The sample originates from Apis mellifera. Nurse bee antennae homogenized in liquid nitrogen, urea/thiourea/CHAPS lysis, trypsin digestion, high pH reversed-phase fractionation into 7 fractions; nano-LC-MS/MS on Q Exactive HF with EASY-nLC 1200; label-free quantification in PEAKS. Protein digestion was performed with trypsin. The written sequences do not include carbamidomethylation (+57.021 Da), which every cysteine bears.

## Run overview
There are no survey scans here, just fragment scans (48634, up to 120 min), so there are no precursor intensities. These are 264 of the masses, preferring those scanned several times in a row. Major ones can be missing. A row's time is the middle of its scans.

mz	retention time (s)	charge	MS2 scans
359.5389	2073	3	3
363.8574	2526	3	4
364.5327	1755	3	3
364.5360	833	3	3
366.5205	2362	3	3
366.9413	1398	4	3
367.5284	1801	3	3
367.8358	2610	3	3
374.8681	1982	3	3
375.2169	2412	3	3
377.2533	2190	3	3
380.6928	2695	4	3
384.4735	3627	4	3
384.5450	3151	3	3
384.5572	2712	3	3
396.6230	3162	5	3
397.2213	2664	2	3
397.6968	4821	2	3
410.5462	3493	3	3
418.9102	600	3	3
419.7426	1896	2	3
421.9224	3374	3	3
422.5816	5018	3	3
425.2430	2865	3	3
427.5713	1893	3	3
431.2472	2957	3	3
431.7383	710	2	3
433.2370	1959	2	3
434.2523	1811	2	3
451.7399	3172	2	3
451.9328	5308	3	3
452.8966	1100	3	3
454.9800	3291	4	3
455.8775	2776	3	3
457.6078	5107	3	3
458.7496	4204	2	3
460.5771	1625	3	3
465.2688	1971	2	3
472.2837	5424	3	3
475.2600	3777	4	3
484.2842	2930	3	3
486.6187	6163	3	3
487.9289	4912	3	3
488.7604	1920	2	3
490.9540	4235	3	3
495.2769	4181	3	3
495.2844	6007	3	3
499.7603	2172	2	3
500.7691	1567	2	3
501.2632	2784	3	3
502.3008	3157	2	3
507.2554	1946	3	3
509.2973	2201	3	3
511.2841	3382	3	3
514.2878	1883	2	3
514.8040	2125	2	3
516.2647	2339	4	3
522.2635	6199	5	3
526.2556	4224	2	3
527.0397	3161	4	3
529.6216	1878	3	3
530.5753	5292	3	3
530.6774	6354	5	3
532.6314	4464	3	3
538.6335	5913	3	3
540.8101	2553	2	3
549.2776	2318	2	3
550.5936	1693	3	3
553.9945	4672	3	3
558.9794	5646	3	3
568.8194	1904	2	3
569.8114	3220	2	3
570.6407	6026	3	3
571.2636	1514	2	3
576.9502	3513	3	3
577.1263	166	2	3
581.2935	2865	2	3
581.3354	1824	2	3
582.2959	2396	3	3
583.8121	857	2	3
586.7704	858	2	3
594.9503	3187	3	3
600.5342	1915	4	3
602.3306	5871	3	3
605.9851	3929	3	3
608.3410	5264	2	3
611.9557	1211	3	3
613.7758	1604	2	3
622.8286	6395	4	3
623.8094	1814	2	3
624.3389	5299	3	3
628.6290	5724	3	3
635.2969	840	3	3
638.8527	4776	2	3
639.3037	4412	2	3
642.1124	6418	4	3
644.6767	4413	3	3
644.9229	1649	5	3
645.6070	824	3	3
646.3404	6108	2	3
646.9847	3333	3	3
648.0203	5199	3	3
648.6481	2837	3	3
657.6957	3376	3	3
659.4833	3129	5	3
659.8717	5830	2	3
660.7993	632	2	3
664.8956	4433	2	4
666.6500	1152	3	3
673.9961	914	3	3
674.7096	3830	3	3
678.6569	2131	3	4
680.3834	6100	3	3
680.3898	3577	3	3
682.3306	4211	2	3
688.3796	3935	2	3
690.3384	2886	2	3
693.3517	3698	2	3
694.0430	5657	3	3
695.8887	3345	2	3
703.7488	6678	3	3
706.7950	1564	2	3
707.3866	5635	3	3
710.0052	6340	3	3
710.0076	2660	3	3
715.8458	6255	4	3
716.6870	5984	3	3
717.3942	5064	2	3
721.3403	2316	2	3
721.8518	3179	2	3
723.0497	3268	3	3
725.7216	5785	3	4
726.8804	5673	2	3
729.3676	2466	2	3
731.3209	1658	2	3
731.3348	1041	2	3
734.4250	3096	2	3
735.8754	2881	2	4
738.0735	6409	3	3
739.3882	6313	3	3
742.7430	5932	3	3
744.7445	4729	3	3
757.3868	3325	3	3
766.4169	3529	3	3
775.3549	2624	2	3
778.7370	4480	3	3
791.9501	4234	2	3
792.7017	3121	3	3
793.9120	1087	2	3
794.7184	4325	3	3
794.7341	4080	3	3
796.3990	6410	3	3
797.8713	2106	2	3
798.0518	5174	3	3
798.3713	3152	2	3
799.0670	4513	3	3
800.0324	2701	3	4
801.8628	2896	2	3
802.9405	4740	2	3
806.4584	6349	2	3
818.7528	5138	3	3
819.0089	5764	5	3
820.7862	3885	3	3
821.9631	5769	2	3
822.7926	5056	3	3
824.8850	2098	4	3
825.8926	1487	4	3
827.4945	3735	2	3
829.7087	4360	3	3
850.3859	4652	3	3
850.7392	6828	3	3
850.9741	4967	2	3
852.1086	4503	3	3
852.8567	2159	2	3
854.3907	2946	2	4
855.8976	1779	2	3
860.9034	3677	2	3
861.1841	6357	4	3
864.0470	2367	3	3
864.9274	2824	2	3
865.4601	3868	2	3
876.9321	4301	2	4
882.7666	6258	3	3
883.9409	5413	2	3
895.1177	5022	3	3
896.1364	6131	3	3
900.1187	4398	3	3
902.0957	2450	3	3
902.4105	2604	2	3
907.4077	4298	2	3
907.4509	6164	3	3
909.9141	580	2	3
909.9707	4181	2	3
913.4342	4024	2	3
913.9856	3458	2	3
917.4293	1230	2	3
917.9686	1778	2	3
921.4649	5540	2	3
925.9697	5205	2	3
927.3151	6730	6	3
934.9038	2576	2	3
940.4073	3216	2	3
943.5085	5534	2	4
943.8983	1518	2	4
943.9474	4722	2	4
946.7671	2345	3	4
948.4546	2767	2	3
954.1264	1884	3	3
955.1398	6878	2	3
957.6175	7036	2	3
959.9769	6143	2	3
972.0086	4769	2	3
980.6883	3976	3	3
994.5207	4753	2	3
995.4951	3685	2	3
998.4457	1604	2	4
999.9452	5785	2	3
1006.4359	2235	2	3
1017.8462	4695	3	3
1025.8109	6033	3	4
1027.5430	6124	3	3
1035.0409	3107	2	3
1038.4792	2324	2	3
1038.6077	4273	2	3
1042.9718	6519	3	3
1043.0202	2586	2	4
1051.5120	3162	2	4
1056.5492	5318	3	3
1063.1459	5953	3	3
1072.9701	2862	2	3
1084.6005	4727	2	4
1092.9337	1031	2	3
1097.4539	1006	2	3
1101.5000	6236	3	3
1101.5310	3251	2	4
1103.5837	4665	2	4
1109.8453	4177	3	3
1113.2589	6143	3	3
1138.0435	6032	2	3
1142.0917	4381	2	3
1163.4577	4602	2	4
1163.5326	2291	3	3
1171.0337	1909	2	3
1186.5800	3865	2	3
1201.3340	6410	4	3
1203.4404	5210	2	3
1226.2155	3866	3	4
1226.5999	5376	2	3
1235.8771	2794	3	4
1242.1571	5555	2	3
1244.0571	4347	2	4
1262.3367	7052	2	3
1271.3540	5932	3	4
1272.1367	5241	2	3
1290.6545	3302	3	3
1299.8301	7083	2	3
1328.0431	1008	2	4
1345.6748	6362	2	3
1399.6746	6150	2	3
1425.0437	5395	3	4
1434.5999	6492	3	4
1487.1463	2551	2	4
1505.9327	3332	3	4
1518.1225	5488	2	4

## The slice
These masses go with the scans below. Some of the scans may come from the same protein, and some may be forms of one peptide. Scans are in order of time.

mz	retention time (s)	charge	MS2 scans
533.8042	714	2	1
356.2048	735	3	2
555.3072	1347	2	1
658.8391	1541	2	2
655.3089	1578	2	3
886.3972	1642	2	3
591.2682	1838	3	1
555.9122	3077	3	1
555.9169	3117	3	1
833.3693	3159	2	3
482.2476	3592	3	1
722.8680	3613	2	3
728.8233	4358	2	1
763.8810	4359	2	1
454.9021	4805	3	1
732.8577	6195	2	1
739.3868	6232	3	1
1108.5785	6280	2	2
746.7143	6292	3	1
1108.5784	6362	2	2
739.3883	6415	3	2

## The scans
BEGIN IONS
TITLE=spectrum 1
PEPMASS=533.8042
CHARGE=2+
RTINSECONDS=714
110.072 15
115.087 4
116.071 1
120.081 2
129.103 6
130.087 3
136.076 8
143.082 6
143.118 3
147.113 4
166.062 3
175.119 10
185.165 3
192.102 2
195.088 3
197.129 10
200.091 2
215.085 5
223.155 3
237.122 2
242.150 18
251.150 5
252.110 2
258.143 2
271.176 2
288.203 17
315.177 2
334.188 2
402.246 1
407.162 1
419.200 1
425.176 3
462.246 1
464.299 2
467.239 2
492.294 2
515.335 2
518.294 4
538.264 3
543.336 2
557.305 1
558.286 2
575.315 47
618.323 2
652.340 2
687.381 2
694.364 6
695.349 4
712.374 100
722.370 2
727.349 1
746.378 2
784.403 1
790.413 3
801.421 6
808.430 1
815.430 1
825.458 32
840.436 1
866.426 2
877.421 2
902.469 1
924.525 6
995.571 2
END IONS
Peaks accounted for: 175.119 (y1 +R) | 288.203 (y2 +L) | 518.294 (y4 +TE) | 575.315 (y5 +G) | 712.374 (y6 +H) | 825.458 (y7 +I) | 924.525 (y8 +V) | 995.571 (y9 +A) | 143.082 (b2 +AA) | 242.150 (b3 +V) | 492.294 (b5 +IH) | 271.176 (y2-NH3) | 557.305 (y5-H2O) | 558.286 (y5-NH3) | 694.364 (y6-H2O) | 695.349 (y6-NH3) | 808.430 (y7-NH3) | 115.087 (a2) | 464.299 (a5) | 195.088 (internal HG) | 223.155 (internal IH-CO) | 251.150 (internal IH) | 425.176 (internal HGTE) | 110.072 (H immonium)
Peptide candidates: {"AAVIHGTELR": 0.99}
From: Sodium/potassium-transporting ATPase subunit alpha (LOC411083, A0A7M7IHQ2)

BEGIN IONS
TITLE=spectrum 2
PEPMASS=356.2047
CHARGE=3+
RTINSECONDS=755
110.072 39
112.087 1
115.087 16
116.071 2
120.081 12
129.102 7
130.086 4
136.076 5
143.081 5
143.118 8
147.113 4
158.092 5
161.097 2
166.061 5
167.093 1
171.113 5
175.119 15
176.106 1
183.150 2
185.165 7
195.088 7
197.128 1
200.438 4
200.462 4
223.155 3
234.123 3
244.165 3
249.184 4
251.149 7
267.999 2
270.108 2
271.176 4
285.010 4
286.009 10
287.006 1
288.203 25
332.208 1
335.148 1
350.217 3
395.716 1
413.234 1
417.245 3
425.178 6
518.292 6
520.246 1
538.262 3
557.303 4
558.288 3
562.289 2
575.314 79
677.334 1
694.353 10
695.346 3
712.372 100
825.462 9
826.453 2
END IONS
Same neutral mass as scan 1, at another charge. The peaks in common include scan 1's b2, y1, y2, y4, y5, y6 and y7.
Peaks accounted for: 175.119 (y1 +R) | 288.203 (y2 +L) | 417.245 (y3 +E) | 518.292 (y4 +T) | 575.314 (y5 +G) | 712.372 (y6 +H) | 825.462 (y7 +I) | 413.234 (y7²⁺) | 143.081 (b2 +AA) | 158.092 (y1-NH3) | 271.176 (y2-NH3) | 557.303 (y5-H2O) | 558.288 (y5-NH3) | 695.346 (y6-NH3) | 115.087 (a2) | 143.118 (internal AV-CO) | 167.093 (internal HG-CO) | 171.113 (internal AV) | 195.088 (internal HG) | 223.155 (internal IH-CO) | 251.149 (internal IH) | 350.217 (internal VIH) | 425.178 (internal HGTE) | 110.072 (H immonium) | 112.087 (R-NH3 immonium)
Peptide candidates: {"AAVIHGTELR": 0.99}
From: Sodium/potassium-transporting ATPase subunit alpha (LOC411083, A0A7M7IHQ2)

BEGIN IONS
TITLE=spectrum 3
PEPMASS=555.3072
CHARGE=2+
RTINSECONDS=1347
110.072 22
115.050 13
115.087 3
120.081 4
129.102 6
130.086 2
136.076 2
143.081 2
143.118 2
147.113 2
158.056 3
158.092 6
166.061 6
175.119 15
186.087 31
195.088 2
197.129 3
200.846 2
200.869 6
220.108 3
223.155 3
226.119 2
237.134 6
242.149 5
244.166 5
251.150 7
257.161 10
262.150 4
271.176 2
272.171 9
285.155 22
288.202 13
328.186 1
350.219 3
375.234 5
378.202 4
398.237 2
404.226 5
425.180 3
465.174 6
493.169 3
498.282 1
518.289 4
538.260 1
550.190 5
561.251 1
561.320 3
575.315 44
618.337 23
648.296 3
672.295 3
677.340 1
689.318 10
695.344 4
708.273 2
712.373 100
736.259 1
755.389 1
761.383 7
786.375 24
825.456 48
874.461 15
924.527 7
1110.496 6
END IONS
Compared with scan 1, this peptide measures about 43.01 Da heavier. The peaks in common include scan 1's y1, y2, y4, y5, y6, y7 and y8. Moved by the same mass: scan 1's b2 to 186.087, b3 to 285.155.
Peaks accounted for: 175.119 (y1 +R) | 288.202 (y2 +L) | 518.289 (y4 +TE) | 575.315 (y5 +G) | 712.373 (y6 +H) | 825.456 (y7 +I) | 924.527 (y8 +V) | 498.282 (y9²⁺ +A) | 115.050 (b1 +[Carbamyl]-A) | 186.087 (b2 +A) | 285.155 (b3 +V) | 398.237 (b4 +I) | 271.176 (y2-NH3) | 695.344 (y6-NH3) | 404.226 (y7-H2O²⁺) | 158.092 (a2) | 257.161 (a3) | 195.088 (internal HG) | 223.155 (internal IH-CO) | 251.150 (internal IH) | 350.219 (internal VIH) | 425.180 (internal HGTE) | 110.072 (H immonium)
Peptide candidates: {"[Carbamyl]-AAVIHGTELR": 0.90}
From: Sodium/potassium-transporting ATPase subunit alpha (LOC411083, A0A7M7IHQ2)

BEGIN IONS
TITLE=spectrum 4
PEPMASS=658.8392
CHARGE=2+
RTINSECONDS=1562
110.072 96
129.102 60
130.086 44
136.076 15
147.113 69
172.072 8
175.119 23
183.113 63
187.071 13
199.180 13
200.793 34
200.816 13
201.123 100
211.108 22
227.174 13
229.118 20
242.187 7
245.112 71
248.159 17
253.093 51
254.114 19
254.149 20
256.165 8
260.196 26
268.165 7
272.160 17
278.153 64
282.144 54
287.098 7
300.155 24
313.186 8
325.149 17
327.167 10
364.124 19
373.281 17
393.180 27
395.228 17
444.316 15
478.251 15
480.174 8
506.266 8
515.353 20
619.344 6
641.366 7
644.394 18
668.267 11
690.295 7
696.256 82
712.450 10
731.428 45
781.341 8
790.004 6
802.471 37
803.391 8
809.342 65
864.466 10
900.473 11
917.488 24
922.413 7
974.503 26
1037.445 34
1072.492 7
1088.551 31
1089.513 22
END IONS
Peaks accounted for: 147.113 (y1 +K) | 260.196 (y2 +L) | 373.281 (y3 +L) | 444.316 (y4 +A) | 515.353 (y5 +A) | 644.394 (y6 +E) | 731.428 (y7 +S) | 802.471 (y8 +A) | 917.488 (y9 +D) | 974.503 (y10 +G) | 1088.551 (y11 +N) | 229.118 (b2 +EV) | 129.102 (y1-H2O) | 130.086 (y1-NH3) | 242.187 (y2-H2O) | 900.473 (y9-NH3) | 211.108 (b2-H2O) | 325.149 (b3-H2O) | 201.123 (a2) | 256.165 (internal AAL) | 287.098 (internal NGD)
Peptide candidates: {"EVNGDASEAALLK": 0.99}
From: Sodium/potassium-transporting ATPase subunit alpha (LOC411083, A0A7M7IHQ2)
Probable co-eluting peptide: HDEQGEIIDMK (2+), giving 253.093 (b2) | 278.153 (y2) | 393.180 (y3) | 506.266 (y4) | 619.344 (y5) | 696.256 (b6) | 809.342 (b7) | 1037.445 (b9)

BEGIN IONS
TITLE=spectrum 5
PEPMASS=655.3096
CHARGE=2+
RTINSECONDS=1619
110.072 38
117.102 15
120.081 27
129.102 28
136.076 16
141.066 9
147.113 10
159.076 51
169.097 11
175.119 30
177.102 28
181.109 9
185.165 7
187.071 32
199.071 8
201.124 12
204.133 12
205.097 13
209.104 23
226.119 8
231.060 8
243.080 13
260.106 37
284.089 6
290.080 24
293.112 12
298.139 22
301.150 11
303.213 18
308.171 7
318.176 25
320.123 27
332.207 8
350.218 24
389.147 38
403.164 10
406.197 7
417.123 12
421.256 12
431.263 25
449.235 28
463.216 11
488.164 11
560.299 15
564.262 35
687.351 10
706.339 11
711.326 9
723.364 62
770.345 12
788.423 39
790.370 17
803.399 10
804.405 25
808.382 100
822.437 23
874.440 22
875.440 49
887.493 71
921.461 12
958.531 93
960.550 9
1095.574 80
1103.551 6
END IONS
Peaks accounted for: 147.113 (y1 +K) | 449.235 (y4 +STN) | 564.262 (y5 +N[Deamidated]) | 711.326 (y6 +F) | 808.382 (y7 +P) | 921.461 (y8 +I) | 260.106 (b2 +VC) | 389.147 (b3 +E) | 129.102 (y1-H2O) | 790.370 (y7-H2O) | 403.164 (internal CEI) | 120.081 (F immonium)
Peptide candidates: {"VCEIPFN[Deamidated]STNK": 0.95}
From: Sodium/potassium-transporting ATPase subunit alpha (LOC411083, A0A7M7IHQ2)

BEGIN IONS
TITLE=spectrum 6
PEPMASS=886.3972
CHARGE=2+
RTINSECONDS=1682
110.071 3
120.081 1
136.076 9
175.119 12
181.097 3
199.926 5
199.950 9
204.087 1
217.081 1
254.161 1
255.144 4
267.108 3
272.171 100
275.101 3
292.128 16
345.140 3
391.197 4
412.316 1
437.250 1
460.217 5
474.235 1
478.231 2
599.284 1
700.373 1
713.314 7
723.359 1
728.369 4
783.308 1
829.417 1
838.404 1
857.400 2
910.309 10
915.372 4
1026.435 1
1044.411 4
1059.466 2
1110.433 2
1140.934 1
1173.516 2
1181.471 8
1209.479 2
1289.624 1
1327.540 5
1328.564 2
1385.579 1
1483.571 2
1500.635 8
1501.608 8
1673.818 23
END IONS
Peaks accounted for: 175.119 (y1 +R) | 272.171 (y2 +P) | 599.284 (y5 +PDD) | 713.314 (y6 +N) | 915.372 (y8 +SD) | 1044.411 (y9 +E) | 1181.471 (y10 +H) | 292.128 (b2 +YQ) | 391.197 (b3 +V) | 478.231 (b4 +S) | 728.369 (b6 +IH) | 857.400 (b7 +E) | 1059.466 (b9 +SD) | 1173.516 (b10 +N) | 1385.579 (b12 +PD) | 1500.635 (b13 +D) | 254.161 (y2-H2O) | 255.144 (y2-NH3) | 275.101 (b2-NH3) | 460.217 (b4-H2O) | 1483.571 (b13-NH3) | 700.373 (a6) | 829.417 (a7) | 217.081 (internal ES) | 267.108 (internal HE) | 437.250 (internal VSIH) | 110.071 (H immonium) | 136.076 (Y immonium)
Peptide candidates: {"YQVSIHESDNPDDPR": 0.99}
From: Sodium/potassium-transporting ATPase subunit alpha (LOC411083, A0A7M7IHQ2)

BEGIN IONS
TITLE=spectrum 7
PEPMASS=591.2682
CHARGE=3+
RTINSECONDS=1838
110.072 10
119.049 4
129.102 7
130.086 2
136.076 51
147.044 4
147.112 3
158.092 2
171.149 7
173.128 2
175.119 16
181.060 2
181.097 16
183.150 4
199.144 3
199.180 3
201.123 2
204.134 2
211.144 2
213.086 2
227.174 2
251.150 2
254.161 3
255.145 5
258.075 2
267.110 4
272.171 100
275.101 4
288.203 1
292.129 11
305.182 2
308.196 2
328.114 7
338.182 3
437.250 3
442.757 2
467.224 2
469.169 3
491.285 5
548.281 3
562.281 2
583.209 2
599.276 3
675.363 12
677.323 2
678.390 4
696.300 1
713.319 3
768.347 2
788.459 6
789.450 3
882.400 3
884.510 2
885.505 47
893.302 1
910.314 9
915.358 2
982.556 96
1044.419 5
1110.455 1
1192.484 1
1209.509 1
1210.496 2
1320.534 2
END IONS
Same neutral mass as scan 6, at another charge, but 3 min later. The peaks in common include scan 6's b2, y1, y2, y5, y6 and y9.
Peaks accounted for: 175.119 (y1 +R) | 272.171 (y2 +P) | 599.276 (y5 +PDD) | 713.319 (y6 +N) | 1044.419 (y9 +ESD) | 292.129 (b2 +YQ) | 158.092 (y1-NH3) | 254.161 (y2-H2O) | 255.145 (y2-NH3) | 696.300 (y6-NH3) | 275.101 (b2-NH3) | 173.128 (internal SI-CO) | 201.123 (internal SI) | 213.086 (internal PD) | 251.150 (internal IH) | 267.110 (internal HE) | 328.114 (internal PDD) | 338.182 (internal SIH) | 437.250 (internal VSIH) | 467.224 (internal SIHE) | 469.169 (internal HESD) | 110.072 (H immonium) | 136.076 (Y immonium)
Peptide candidates: {"YQVSIHESDNPDDPR": 0.90}
From: Sodium/potassium-transporting ATPase subunit alpha (LOC411083, A0A7M7IHQ2)
Probable co-eluting peptide: VVPPILQETGK (2+), giving 147.112 (y1) | 199.144 (b2) | 204.134 (y2) | 305.182 (y3) | 562.281 (y5) | 675.363 (y6) | 885.505 (y8) | 982.556 (y9)

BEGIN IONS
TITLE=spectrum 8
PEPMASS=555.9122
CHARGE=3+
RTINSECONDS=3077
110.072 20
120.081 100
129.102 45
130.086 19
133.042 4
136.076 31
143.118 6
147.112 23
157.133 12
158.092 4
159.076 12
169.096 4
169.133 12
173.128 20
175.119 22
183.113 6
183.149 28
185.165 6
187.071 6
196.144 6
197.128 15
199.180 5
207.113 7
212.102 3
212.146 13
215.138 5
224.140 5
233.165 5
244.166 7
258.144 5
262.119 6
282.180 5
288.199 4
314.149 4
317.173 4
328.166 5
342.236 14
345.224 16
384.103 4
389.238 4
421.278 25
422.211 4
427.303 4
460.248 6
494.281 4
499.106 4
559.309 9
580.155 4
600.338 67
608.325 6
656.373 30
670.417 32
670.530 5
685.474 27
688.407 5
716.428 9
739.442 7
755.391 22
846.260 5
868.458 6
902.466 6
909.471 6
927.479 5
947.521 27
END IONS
Peaks accounted for: 175.119 (y1 +R) | 288.199 (y2 +L) | 345.224 (y3 +G) | 460.248 (y4 +D) | 559.309 (y5 +V) | 656.373 (y6 +P) | 262.119 (b2 +FN) | 158.092 (y1-NH3) | 846.260 (b7-NH3) | 120.081 (F immonium) | 133.042 (C(cam) immonium)
Peptide candidates: {"FNCDDPNFPVDGLR": 0.90}
From: Sodium/potassium-transporting ATPase subunit alpha (LOC411083, A0A7M7IHQ2)

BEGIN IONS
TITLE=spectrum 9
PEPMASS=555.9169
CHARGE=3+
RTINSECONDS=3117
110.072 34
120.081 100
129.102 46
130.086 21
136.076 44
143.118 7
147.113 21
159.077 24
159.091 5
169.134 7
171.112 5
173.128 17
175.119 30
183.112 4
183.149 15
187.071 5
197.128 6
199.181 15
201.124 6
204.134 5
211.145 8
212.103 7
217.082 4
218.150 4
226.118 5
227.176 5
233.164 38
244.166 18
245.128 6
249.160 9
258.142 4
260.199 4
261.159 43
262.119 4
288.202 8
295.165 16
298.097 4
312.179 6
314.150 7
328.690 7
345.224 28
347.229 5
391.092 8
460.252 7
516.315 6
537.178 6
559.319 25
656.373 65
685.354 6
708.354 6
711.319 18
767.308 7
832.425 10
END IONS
Same precursor as scan 8. Shared peaks include that scan's b2, y1, y2, y3, y4, y5 and y6.
Peaks accounted for: 175.119 (y1 +R) | 288.202 (y2 +L) | 345.224 (y3 +G) | 460.252 (y4 +D) | 559.319 (y5 +V) | 656.373 (y6 +P) | 328.690 (y6²⁺) | 262.119 (b2 +FN) | 537.178 (b4 +CD) | 391.092 (internal CDD) | 120.081 (F immonium)
Peptide candidates: {"FNCDDPNFPVDGLR": 0.99}
From: Sodium/potassium-transporting ATPase subunit alpha (LOC411083, A0A7M7IHQ2)

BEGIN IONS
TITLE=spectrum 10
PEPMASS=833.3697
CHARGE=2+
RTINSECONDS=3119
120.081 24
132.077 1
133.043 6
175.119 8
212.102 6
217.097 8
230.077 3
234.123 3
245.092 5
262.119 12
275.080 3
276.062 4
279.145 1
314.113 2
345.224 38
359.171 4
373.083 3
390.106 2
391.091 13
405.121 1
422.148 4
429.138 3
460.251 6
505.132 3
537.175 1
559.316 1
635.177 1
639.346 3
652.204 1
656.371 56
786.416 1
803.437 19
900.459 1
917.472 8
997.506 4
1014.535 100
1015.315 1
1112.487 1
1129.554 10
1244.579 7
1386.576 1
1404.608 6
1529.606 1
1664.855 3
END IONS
Same neutral mass as scan 9, in a different charge state and at about the same time. Recurring here: scan 9's b2, b4, y1, y3, y4, y5 and y6.
Peaks accounted for: 175.119 (y1 +R) | 345.224 (y3 +GL) | 460.251 (y4 +D) | 559.316 (y5 +V) | 656.371 (y6 +P) | 803.437 (y7 +F) | 917.472 (y8 +N) | 1014.535 (y9 +P) | 1129.554 (y10 +D) | 1244.579 (y11 +D) | 1404.608 (y12 +C) | 262.119 (b2 +FN) | 422.148 (b3 +C) | 537.175 (b4 +D) | 652.204 (b5 +D) | 639.346 (y6-NH3) | 786.416 (y7-NH3) | 900.459 (y8-NH3) | 997.506 (y9-NH3) | 245.092 (b2-NH3) | 405.121 (b3-NH3) | 635.177 (b5-NH3) | 234.123 (a2) | 212.102 (internal PN) | 275.080 (internal NC) | 276.062 (internal CD) | 359.171 (internal PNF) | 390.106 (internal NCD) | 391.091 (internal CDD) | 505.132 (internal NCDD) | 120.081 (F immonium) | 133.043 (C(cam) immonium)
Peptide candidates: {"FNCDDPNFPVDGLR": 0.99}
From: Sodium/potassium-transporting ATPase subunit alpha (LOC411083, A0A7M7IHQ2)

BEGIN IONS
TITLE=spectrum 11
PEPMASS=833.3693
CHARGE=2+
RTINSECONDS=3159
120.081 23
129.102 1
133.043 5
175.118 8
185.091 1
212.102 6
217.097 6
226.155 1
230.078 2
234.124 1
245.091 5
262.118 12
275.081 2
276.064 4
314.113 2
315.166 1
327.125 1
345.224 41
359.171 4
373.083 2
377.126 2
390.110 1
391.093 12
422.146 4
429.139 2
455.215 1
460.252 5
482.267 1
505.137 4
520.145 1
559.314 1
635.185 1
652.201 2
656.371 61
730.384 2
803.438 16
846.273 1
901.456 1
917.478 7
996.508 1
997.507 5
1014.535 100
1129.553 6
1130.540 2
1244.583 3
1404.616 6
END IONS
The same precursor as scan 10. The peaks in common include that scan's y5, y6, y7, y8, y9, y10, y11 and y12.
Peaks accounted for: 175.118 (y1 +R) | 345.224 (y3 +GL) | 460.252 (y4 +D) | 559.314 (y5 +V) | 656.371 (y6 +P) | 803.438 (y7 +F) | 917.478 (y8 +N) | 1014.535 (y9 +P) | 1129.553 (y10 +D) | 1244.583 (y11 +D) | 1404.616 (y12 +C) | 262.118 (b2 +FN) | 422.146 (b3 +C) | 652.201 (b5 +DD) | 997.507 (y9-NH3) | 245.091 (b2-NH3) | 520.145 (b4-NH3) | 846.273 (b7-NH3) | 234.124 (a2) | 212.102 (internal PN) | 275.081 (internal NC) | 276.064 (internal CD) | 359.171 (internal PNF) | 391.093 (internal CDD) | 505.137 (internal NCDD) | 120.081 (F immonium) | 133.043 (C(cam) immonium)
Peptide candidates: {"FNCDDPNFPVDGLR": 0.99}
From: Sodium/potassium-transporting ATPase subunit alpha (LOC411083, A0A7M7IHQ2)

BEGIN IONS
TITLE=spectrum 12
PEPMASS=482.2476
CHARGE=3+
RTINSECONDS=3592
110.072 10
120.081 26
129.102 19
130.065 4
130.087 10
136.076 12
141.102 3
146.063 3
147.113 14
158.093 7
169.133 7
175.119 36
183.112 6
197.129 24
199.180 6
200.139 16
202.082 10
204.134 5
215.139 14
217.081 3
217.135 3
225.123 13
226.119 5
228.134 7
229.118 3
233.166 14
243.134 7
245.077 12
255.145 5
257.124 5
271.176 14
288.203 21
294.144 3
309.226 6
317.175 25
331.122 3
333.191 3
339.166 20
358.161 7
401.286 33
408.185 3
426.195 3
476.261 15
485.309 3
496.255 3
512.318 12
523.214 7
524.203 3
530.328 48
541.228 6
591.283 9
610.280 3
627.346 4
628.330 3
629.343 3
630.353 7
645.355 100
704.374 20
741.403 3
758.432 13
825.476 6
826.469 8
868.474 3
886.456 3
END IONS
Peaks accounted for: 175.119 (y1 +R) | 288.203 (y2 +L) | 401.286 (y3 +I) | 530.328 (y4 +E) | 645.355 (y5 +D) | 243.134 (b2 +EL) | 158.093 (y1-NH3) | 271.176 (y2-NH3) | 512.318 (y4-H2O) | 627.346 (y5-H2O) | 628.330 (y5-NH3) | 225.123 (b2-H2O) | 339.166 (b3-H2O) | 426.195 (b4-H2O) | 541.228 (b5-H2O) | 215.139 (a2) | 200.139 (internal LN-CO) | 202.082 (internal NS) | 217.081 (internal DE-CO) | 228.134 (internal LN) | 229.118 (internal LD) | 245.077 (internal DE) | 331.122 (internal SDQ) | 358.161 (internal LDE)
Peptide candidates: {"ELNSDQLDEILR": 0.99}
From: Sodium/potassium-transporting ATPase subunit alpha (LOC411083, A0A7M7IHQ2)

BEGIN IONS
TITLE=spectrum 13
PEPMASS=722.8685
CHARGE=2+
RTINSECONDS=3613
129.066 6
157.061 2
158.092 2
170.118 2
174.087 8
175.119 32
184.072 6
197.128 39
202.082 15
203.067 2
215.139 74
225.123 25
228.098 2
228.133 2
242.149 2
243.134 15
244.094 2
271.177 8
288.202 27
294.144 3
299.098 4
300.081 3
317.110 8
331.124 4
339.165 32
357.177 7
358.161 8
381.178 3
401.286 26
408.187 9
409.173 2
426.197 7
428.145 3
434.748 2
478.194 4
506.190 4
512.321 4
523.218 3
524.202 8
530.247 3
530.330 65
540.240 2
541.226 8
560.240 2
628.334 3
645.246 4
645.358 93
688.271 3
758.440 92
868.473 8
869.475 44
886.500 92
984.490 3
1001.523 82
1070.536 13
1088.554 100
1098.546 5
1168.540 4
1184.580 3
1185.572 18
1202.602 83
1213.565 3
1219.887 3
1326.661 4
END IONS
Same neutral mass as scan 12, at another charge and at about the same time. Recurring here: scan 12's b2, y1, y2, y3, y4 and y5.
Peaks accounted for: 175.119 (y1 +R) | 288.202 (y2 +L) | 401.286 (y3 +I) | 530.330 (y4 +E) | 645.358 (y5 +D) | 758.440 (y6 +L) | 886.500 (y7 +Q) | 1001.523 (y8 +D) | 1088.554 (y9 +S) | 1202.602 (y10 +N) | 243.134 (b2 +EL) | 357.177 (b3 +N) | 158.092 (y1-NH3) | 271.177 (y2-NH3) | 512.321 (y4-H2O) | 628.334 (y5-NH3) | 869.475 (y7-NH3) | 434.748 (y7-H2O²⁺) | 984.490 (y8-NH3) | 1184.580 (y10-H2O) | 1185.572 (y10-NH3) | 225.123 (b2-H2O) | 339.165 (b3-H2O) | 426.197 (b4-H2O) | 541.226 (b5-H2O) | 215.139 (a2) | 174.087 (internal NS-CO) | 184.072 (internal NS-H2O) | 202.082 (internal NS) | 203.067 (internal SD) | 228.133 (internal LN) | 242.149 (internal QL) | 244.094 (internal DQ) | 299.098 (internal NSD-H2O) | 317.110 (internal NSD) | 331.124 (internal SDQ) | 358.161 (internal LDE)
Peptide candidates: {"ELNSDQLDEILR": 0.99}
From: Sodium/potassium-transporting ATPase subunit alpha (LOC411083, A0A7M7IHQ2)

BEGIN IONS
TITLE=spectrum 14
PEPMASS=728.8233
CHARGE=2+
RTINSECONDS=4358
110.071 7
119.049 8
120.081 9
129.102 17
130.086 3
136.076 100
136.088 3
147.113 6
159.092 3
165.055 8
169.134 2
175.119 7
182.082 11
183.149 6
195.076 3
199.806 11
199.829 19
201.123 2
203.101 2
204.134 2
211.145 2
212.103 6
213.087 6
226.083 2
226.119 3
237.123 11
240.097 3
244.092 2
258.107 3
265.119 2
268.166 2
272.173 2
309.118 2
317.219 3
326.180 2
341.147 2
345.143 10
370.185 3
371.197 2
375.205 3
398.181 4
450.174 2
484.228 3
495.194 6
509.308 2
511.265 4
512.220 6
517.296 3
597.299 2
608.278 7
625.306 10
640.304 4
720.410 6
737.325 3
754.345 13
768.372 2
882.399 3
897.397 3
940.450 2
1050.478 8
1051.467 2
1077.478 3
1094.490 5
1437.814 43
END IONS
Peaks accounted for: 182.082 (y1 +Y) | 345.143 (y2 +Y) | 212.103 (b2 +NP) | 512.220 (b5 +GGW) | 625.306 (b6 +L) | 754.345 (b7 +E) | 882.399 (b8 +Q) | 195.076 (b2-NH3) | 309.118 (b4-NH3) | 495.194 (b5-NH3) | 608.278 (b6-NH3) | 737.325 (b7-NH3) | 1094.490 (b10-H2O) | 484.228 (a5) | 237.123 (internal TY-CO) | 240.097 (internal EQ-H2O) | 258.107 (internal EQ) | 265.119 (internal TY) | 398.181 (internal PGGW) | 511.265 (internal PGGWL) | 640.304 (internal PGGWLE) | 136.076 (Y immonium) | 159.092 (W immonium)
Peptide candidates: {"NPGGWLEQETYY": 0.99}
From: Sodium/potassium-transporting ATPase subunit alpha (LOC411083, A0A7M7IHQ2)

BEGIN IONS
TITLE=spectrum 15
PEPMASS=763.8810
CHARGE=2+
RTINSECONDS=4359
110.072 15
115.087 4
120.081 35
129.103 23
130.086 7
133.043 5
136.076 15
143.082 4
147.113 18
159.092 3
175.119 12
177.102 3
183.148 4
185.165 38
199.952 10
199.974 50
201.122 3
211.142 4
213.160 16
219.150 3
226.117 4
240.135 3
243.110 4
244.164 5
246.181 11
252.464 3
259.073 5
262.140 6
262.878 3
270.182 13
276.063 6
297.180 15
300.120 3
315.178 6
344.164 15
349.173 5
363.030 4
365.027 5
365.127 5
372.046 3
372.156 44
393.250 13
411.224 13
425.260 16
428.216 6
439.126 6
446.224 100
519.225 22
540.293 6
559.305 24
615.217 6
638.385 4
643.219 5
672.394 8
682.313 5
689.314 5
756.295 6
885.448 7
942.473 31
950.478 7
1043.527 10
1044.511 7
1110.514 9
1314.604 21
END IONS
Peaks accounted for: 147.113 (y1 +K) | 262.140 (y2 +D) | 349.173 (y3 +S) | 446.224 (y4 +P) | 559.305 (y5 +L) | 672.394 (y6 +I) | 950.478 (y8 +DY) | 1110.514 (y9 +C) | 1314.604 (y11 +GF) | 213.160 (b2 +VL) | 270.182 (b3 +G) | 129.103 (y1-H2O) | 130.086 (y1-NH3) | 428.216 (y4-H2O) | 185.165 (a2) | 183.148 (internal LP-CO) | 211.142 (internal LP) | 276.063 (internal CD) | 300.120 (internal PSD) | 365.127 (internal GFC) | 439.126 (internal CDY) | 120.081 (F immonium) | 133.043 (C(cam) immonium) | 136.076 (Y immonium)
Peptide candidates: {"VLGFCDYILPSDK": 0.99}
From: Sodium/potassium-transporting ATPase subunit alpha (LOC411083, A0A7M7IHQ2)

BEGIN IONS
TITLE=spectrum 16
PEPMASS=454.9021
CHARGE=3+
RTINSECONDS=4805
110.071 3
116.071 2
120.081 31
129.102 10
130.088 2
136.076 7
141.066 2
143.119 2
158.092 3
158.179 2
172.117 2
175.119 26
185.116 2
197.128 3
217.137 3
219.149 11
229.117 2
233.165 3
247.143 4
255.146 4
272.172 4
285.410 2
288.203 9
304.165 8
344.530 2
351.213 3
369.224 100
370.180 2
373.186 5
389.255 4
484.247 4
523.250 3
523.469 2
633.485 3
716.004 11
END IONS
Peaks accounted for: 175.119 (y1 +R) | 272.172 (y2 +P) | 369.224 (y3 +P) | 185.116 (y3²⁺) | 484.247 (y4 +D) | 247.143 (b2 +FV) | 304.165 (b3 +G) | 158.092 (y1-NH3) | 255.146 (y2-NH3) | 351.213 (y3-H2O) | 219.149 (a2) | 229.117 (internal ID) | 120.081 (F immonium)
Peptide candidates: {"FVGLMSMIDPPR": 0.99}
From: Sodium/potassium-transporting ATPase subunit alpha (LOC411083, A0A7M7IHQ2)

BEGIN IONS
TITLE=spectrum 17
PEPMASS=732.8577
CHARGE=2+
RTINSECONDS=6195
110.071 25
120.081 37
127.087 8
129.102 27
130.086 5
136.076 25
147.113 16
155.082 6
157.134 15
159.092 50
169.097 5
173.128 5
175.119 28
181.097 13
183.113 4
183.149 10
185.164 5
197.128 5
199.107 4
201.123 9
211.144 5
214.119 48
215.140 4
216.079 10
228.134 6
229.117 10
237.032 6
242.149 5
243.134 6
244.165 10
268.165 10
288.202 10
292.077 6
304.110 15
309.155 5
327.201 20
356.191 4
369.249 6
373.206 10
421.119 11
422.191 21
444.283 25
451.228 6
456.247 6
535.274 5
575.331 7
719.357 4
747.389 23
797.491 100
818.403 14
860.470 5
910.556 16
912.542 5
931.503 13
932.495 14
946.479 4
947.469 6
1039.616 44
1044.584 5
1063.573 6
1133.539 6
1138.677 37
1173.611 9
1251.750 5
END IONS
Peaks accounted for: 175.119 (y1 +R) | 288.202 (y2 +I) | 575.331 (y5 +VMG) | 747.389 (y7 +GD) | 860.470 (y8 +L) | 931.503 (y9 +A) | 1044.584 (y10 +L) | 1173.611 (y11 +E) | 292.077 (b2 +CM) | 421.119 (b3 +E)
Peptide candidates: {"CMELALGDVMGIR": 0.90}
From: Sodium/potassium-transporting ATPase subunit alpha (LOC411083, A0A7M7IHQ2)
Probable co-eluting peptide: VNIVEIPGILEIR (2+), giving 214.119 (b2) | 327.201 (b3) | 797.491 (y7) | 1039.616 (y9) | 1138.677 (y10)

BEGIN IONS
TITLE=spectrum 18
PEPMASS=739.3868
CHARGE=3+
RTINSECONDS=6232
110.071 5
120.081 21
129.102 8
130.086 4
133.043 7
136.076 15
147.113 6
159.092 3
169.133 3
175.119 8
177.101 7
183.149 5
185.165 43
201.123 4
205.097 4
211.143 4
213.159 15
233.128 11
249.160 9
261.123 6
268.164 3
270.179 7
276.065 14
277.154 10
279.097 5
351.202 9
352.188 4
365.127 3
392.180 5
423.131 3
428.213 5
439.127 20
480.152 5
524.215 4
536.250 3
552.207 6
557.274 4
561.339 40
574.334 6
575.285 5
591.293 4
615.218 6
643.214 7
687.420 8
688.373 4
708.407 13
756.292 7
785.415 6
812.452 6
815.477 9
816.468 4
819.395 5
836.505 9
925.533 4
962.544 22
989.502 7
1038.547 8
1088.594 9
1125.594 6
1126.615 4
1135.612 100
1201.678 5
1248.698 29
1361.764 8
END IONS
Against scan 15, the neutral mass is about 689.39 Da heavier. The peaks in common include that scan's b2, b3 and y1. Shifted by that mass: scan 15's y4 to 1135.612 (y10 here), y5 to 1248.698 (y11 here).
Peaks accounted for: 147.113 (y1 +K) | 351.202 (y3 +GF) | 561.339 (y5 +PI) | 708.407 (y6 +F) | 836.505 (y7 +K) | 1135.612 (y10 +PSD) | 1248.698 (y11 +L) | 213.159 (b2 +VL) | 270.179 (b3 +G) | 129.102 (y1-H2O) | 130.086 (y1-NH3) | 277.154 (y2-NH3) | 185.165 (a2) | 177.101 (internal GF-CO) | 183.149 (internal LP-CO) | 205.097 (internal GF) | 211.143 (internal LP) | 268.164 (internal PIG) | 276.065 (internal CD) | 279.097 (internal DY) | 365.127 (internal GFC) | 392.180 (internal DYI) | 423.131 (internal FCD) | 428.213 (internal PSDK) | 439.127 (internal CDY) | 480.152 (internal GFCD) | 575.285 (internal PSDKF) | 120.081 (F immonium) | 133.043 (C(cam) immonium) | 136.076 (Y immonium)
Peptide candidates: {"VLGFCDYILPSDKFPIGFK": 0.99}
From: Sodium/potassium-transporting ATPase subunit alpha (LOC411083, A0A7M7IHQ2)

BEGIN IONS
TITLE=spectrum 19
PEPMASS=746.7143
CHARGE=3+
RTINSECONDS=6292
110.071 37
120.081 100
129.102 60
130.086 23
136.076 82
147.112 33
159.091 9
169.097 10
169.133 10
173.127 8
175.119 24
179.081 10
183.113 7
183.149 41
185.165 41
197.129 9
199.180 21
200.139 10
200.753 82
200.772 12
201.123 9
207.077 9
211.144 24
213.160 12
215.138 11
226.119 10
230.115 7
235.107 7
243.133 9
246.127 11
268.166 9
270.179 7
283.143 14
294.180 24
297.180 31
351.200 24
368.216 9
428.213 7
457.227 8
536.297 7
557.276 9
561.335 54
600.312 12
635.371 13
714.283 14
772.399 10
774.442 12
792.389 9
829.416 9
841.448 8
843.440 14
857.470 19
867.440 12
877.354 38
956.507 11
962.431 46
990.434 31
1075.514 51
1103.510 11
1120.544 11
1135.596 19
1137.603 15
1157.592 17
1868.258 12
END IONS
Relative to scan 18, this peptide measures about 21.98 Da heavier. Shared peaks include that scan's b2, b3, y1, y3, y5 and y10.
Peaks accounted for: 147.112 (y1 +K) | 294.180 (y2 +F) | 351.200 (y3 +G) | 561.335 (y5 +PI) | 1135.596 (y10) | 213.160 (b2 +VL) | 270.179 (b3 +G) | 714.283 (b6 +FCD[Cation:Na]) | 877.354 (b7 +Y) | 990.434 (b8 +I) | 1103.510 (b9 +L) | 129.102 (y1-H2O) | 130.086 (y1-NH3) | 185.165 (a2) | 962.431 (a8) | 1075.514 (a9) | 268.166 (internal PIG) | 428.213 (internal PSDK) | 120.081 (F immonium) | 136.076 (Y immonium)
Peptide candidates: {"VLGFCDYILPSDKFPIGFK with a sodium ion in place of a proton (+21.982 Da); the site is not settled": 0.90}
From: Sodium/potassium-transporting ATPase subunit alpha (LOC411083, A0A7M7IHQ2)

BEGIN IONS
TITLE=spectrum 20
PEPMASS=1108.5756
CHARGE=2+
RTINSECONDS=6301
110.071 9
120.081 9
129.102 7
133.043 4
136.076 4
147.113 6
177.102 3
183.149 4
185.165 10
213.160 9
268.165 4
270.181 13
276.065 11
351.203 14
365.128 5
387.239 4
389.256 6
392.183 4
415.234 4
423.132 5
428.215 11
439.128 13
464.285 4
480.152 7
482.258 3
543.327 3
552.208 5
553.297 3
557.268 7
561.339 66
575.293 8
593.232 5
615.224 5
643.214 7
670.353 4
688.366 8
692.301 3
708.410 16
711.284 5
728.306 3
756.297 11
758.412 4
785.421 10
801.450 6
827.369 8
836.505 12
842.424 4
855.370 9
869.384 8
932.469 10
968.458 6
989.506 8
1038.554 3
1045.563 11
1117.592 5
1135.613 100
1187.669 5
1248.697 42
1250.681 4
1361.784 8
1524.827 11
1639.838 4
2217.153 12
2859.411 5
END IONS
Same neutral mass as scan 18, in a different charge state. The peaks in common include that scan's b3, y1, y3, y5, y6, y7, y10 and y11.
Peaks accounted for: 147.113 (y1 +K) | 351.203 (y3 +GF) | 464.285 (y4 +I) | 561.339 (y5 +P) | 708.410 (y6 +F) | 836.505 (y7 +K) | 1038.554 (y9 +SD) | 1135.613 (y10 +P) | 1248.697 (y11 +L) | 1361.784 (y12 +I) | 213.160 (b2 +VL) | 270.181 (b3 +G) | 692.301 (b6 +FCD) | 855.370 (b7 +Y) | 968.458 (b8 +I) | 129.102 (y1-H2O) | 1117.592 (y10-H2O) | 185.165 (a2) | 827.369 (a7) | 268.165 (internal PIG) | 276.065 (internal CD) | 365.128 (internal GFC) | 392.183 (internal DYI) | 415.234 (internal FPIG) | 423.132 (internal FCD) | 428.215 (internal PSDK) | 439.128 (internal CDY) | 480.152 (internal GFCD) | 552.208 (internal CDYI) | 120.081 (F immonium) | 133.043 (C(cam) immonium) | 136.076 (Y immonium)
Peptide candidates: {"VLGFCDYILPSDKFPIGFK": 0.99}
From: Sodium/potassium-transporting ATPase subunit alpha (LOC411083, A0A7M7IHQ2)

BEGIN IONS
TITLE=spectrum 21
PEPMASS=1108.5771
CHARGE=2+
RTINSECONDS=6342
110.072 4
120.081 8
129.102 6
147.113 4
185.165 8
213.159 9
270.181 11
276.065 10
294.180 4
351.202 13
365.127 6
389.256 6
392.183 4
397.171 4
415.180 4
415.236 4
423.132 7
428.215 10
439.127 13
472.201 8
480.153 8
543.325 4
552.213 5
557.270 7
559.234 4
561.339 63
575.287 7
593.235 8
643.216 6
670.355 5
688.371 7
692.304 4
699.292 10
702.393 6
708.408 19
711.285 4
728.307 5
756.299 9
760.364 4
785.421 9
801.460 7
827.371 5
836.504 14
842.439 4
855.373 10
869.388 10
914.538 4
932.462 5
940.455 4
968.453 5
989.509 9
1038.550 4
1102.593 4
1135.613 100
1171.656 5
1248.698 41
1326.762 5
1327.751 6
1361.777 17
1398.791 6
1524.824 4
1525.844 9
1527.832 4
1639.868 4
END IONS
Same neutral mass as scan 18, at another charge, but 2 min later. Shared peaks include that scan's b3, y1, y3, y5, y6, y7, y10 and y11.
Peaks accounted for: 147.113 (y1 +K) | 294.180 (y2 +F) | 351.202 (y3 +G) | 561.339 (y5 +PI) | 708.408 (y6 +F) | 836.504 (y7 +K) | 1038.550 (y9 +SD) | 1135.613 (y10 +P) | 1248.698 (y11 +L) | 1361.777 (y12 +I) | 1639.868 (y14 +DY) | 213.159 (b2 +VL) | 270.181 (b3 +G) | 692.304 (b6 +FCD) | 855.373 (b7 +Y) | 968.453 (b8 +I) | 129.102 (y1-H2O) | 185.165 (a2) | 827.371 (a7) | 940.455 (a8) | 276.065 (internal CD) | 365.127 (internal GFC) | 392.183 (internal DYI) | 415.236 (internal FPIG) | 423.132 (internal FCD) | 428.215 (internal PSDK) | 439.127 (internal CDY) | 480.153 (internal GFCD) | 552.213 (internal CDYI) | 120.081 (F immonium)
Peptide candidates: {"VLGFCDYILPSDKFPIGFK": 0.99}
From: Sodium/potassium-transporting ATPase subunit alpha (LOC411083, A0A7M7IHQ2)

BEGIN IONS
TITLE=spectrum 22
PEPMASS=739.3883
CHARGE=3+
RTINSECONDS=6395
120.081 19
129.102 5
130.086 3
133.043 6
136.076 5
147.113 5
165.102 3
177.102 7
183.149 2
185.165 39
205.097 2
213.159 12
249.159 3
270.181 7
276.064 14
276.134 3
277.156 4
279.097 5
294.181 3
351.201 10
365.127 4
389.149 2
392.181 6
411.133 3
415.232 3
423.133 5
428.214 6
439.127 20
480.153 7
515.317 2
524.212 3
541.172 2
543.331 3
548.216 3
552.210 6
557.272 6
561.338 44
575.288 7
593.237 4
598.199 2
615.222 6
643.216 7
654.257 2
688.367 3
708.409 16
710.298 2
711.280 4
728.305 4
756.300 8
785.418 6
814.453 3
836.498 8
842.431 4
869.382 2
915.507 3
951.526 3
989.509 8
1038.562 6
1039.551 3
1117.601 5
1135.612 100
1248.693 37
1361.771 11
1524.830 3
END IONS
Same neutral mass as scan 21, in a different charge state. Shared peaks include that scan's y3, y5, y6, y7, y9, y10, y11 and y12.
Peaks accounted for: 147.113 (y1 +K) | 294.181 (y2 +F) | 351.201 (y3 +G) | 561.338 (y5 +PI) | 708.409 (y6 +F) | 836.498 (y7 +K) | 951.526 (y8 +D) | 1038.562 (y9 +S) | 1135.612 (y10 +P) | 1248.693 (y11 +L) | 1361.771 (y12 +I) | 1524.830 (y13 +Y) | 213.159 (b2 +VL) | 270.181 (b3 +G) | 129.102 (y1-H2O) | 130.086 (y1-NH3) | 277.156 (y2-NH3) | 1117.601 (y10-H2O) | 185.165 (a2) | 177.102 (internal GF-CO) | 205.097 (internal GF) | 276.064 (internal CD) | 279.097 (internal DY) | 365.127 (internal GFC) | 392.181 (internal DYI) | 415.232 (internal FPIG) | 423.133 (internal FCD) | 428.214 (internal PSDK) | 439.127 (internal CDY) | 480.153 (internal GFCD) | 552.210 (internal CDYI) | 120.081 (F immonium) | 133.043 (C(cam) immonium) | 136.076 (Y immonium)
Peptide candidates: {"VLGFCDYILPSDKFPIGFK": 0.99}
From: Sodium/potassium-transporting ATPase subunit alpha (LOC411083, A0A7M7IHQ2)

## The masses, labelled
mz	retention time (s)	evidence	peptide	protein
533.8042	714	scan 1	AAVIHGTELR	Sodium/potassium-transporting ATPase subunit alpha (A0A7M7IHQ2)
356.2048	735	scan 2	AAVIHGTELR	Sodium/potassium-transporting ATPase subunit alpha (A0A7M7IHQ2)
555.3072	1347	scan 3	[Carbamyl]-AAVIHGTELR	Sodium/potassium-transporting ATPase subunit alpha (A0A7M7IHQ2)
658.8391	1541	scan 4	EVNGDASEAALLK	Sodium/potassium-transporting ATPase subunit alpha (A0A7M7IHQ2)
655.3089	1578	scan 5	VCEIPFN[Deamidated]STNK	Sodium/potassium-transporting ATPase subunit alpha (A0A7M7IHQ2)
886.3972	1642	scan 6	YQVSIHESDNPDDPR	Sodium/potassium-transporting ATPase subunit alpha (A0A7M7IHQ2)
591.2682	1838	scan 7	YQVSIHESDNPDDPR	Sodium/potassium-transporting ATPase subunit alpha (A0A7M7IHQ2)
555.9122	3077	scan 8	FNCDDPNFPVDGLR	Sodium/potassium-transporting ATPase subunit alpha (A0A7M7IHQ2)
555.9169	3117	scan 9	FNCDDPNFPVDGLR	Sodium/potassium-transporting ATPase subunit alpha (A0A7M7IHQ2)
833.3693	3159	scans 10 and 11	FNCDDPNFPVDGLR	Sodium/potassium-transporting ATPase subunit alpha (A0A7M7IHQ2)
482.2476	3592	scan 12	ELNSDQLDEILR	Sodium/potassium-transporting ATPase subunit alpha (A0A7M7IHQ2)
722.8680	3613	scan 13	ELNSDQLDEILR	Sodium/potassium-transporting ATPase subunit alpha (A0A7M7IHQ2)
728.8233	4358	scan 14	NPGGWLEQETYY	Sodium/potassium-transporting ATPase subunit alpha (A0A7M7IHQ2)
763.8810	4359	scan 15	VLGFCDYILPSDK	Sodium/potassium-transporting ATPase subunit alpha (A0A7M7IHQ2)
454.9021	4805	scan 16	FVGLMSMIDPPR	Sodium/potassium-transporting ATPase subunit alpha (A0A7M7IHQ2)
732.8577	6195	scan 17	CMELALGDVMGIR	Sodium/potassium-transporting ATPase subunit alpha (A0A7M7IHQ2)
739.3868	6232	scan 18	VLGFCDYILPSDKFPIGFK	Sodium/potassium-transporting ATPase subunit alpha (A0A7M7IHQ2)
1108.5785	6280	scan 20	VLGFCDYILPSDKFPIGFK	Sodium/potassium-transporting ATPase subunit alpha (A0A7M7IHQ2)
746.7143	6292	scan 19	VLGFCDYILPSDKFPIGFK + a sodium ion in place of a proton (+21.982 Da) (site open)	Sodium/potassium-transporting ATPase subunit alpha (A0A7M7IHQ2)
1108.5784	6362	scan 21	VLGFCDYILPSDKFPIGFK	Sodium/potassium-transporting ATPase subunit alpha (A0A7M7IHQ2)
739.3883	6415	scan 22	VLGFCDYILPSDKFPIGFK	Sodium/potassium-transporting ATPase subunit alpha (A0A7M7IHQ2)

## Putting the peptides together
- Scans 1, 2, 3, 4, 5, 6, 7, 8, 9, 10, 11, 12, 13, 14, 15, 16, 17, 18, 19, 20, 21 and 22: 11 peptides of Sodium/potassium-transporting ATPase subunit alpha (LOC411083, A0A7M7IHQ2). These scans cover residues 464-489, 495-520, 570-614, 680-701 and 1066-1077 of its 1077 residues.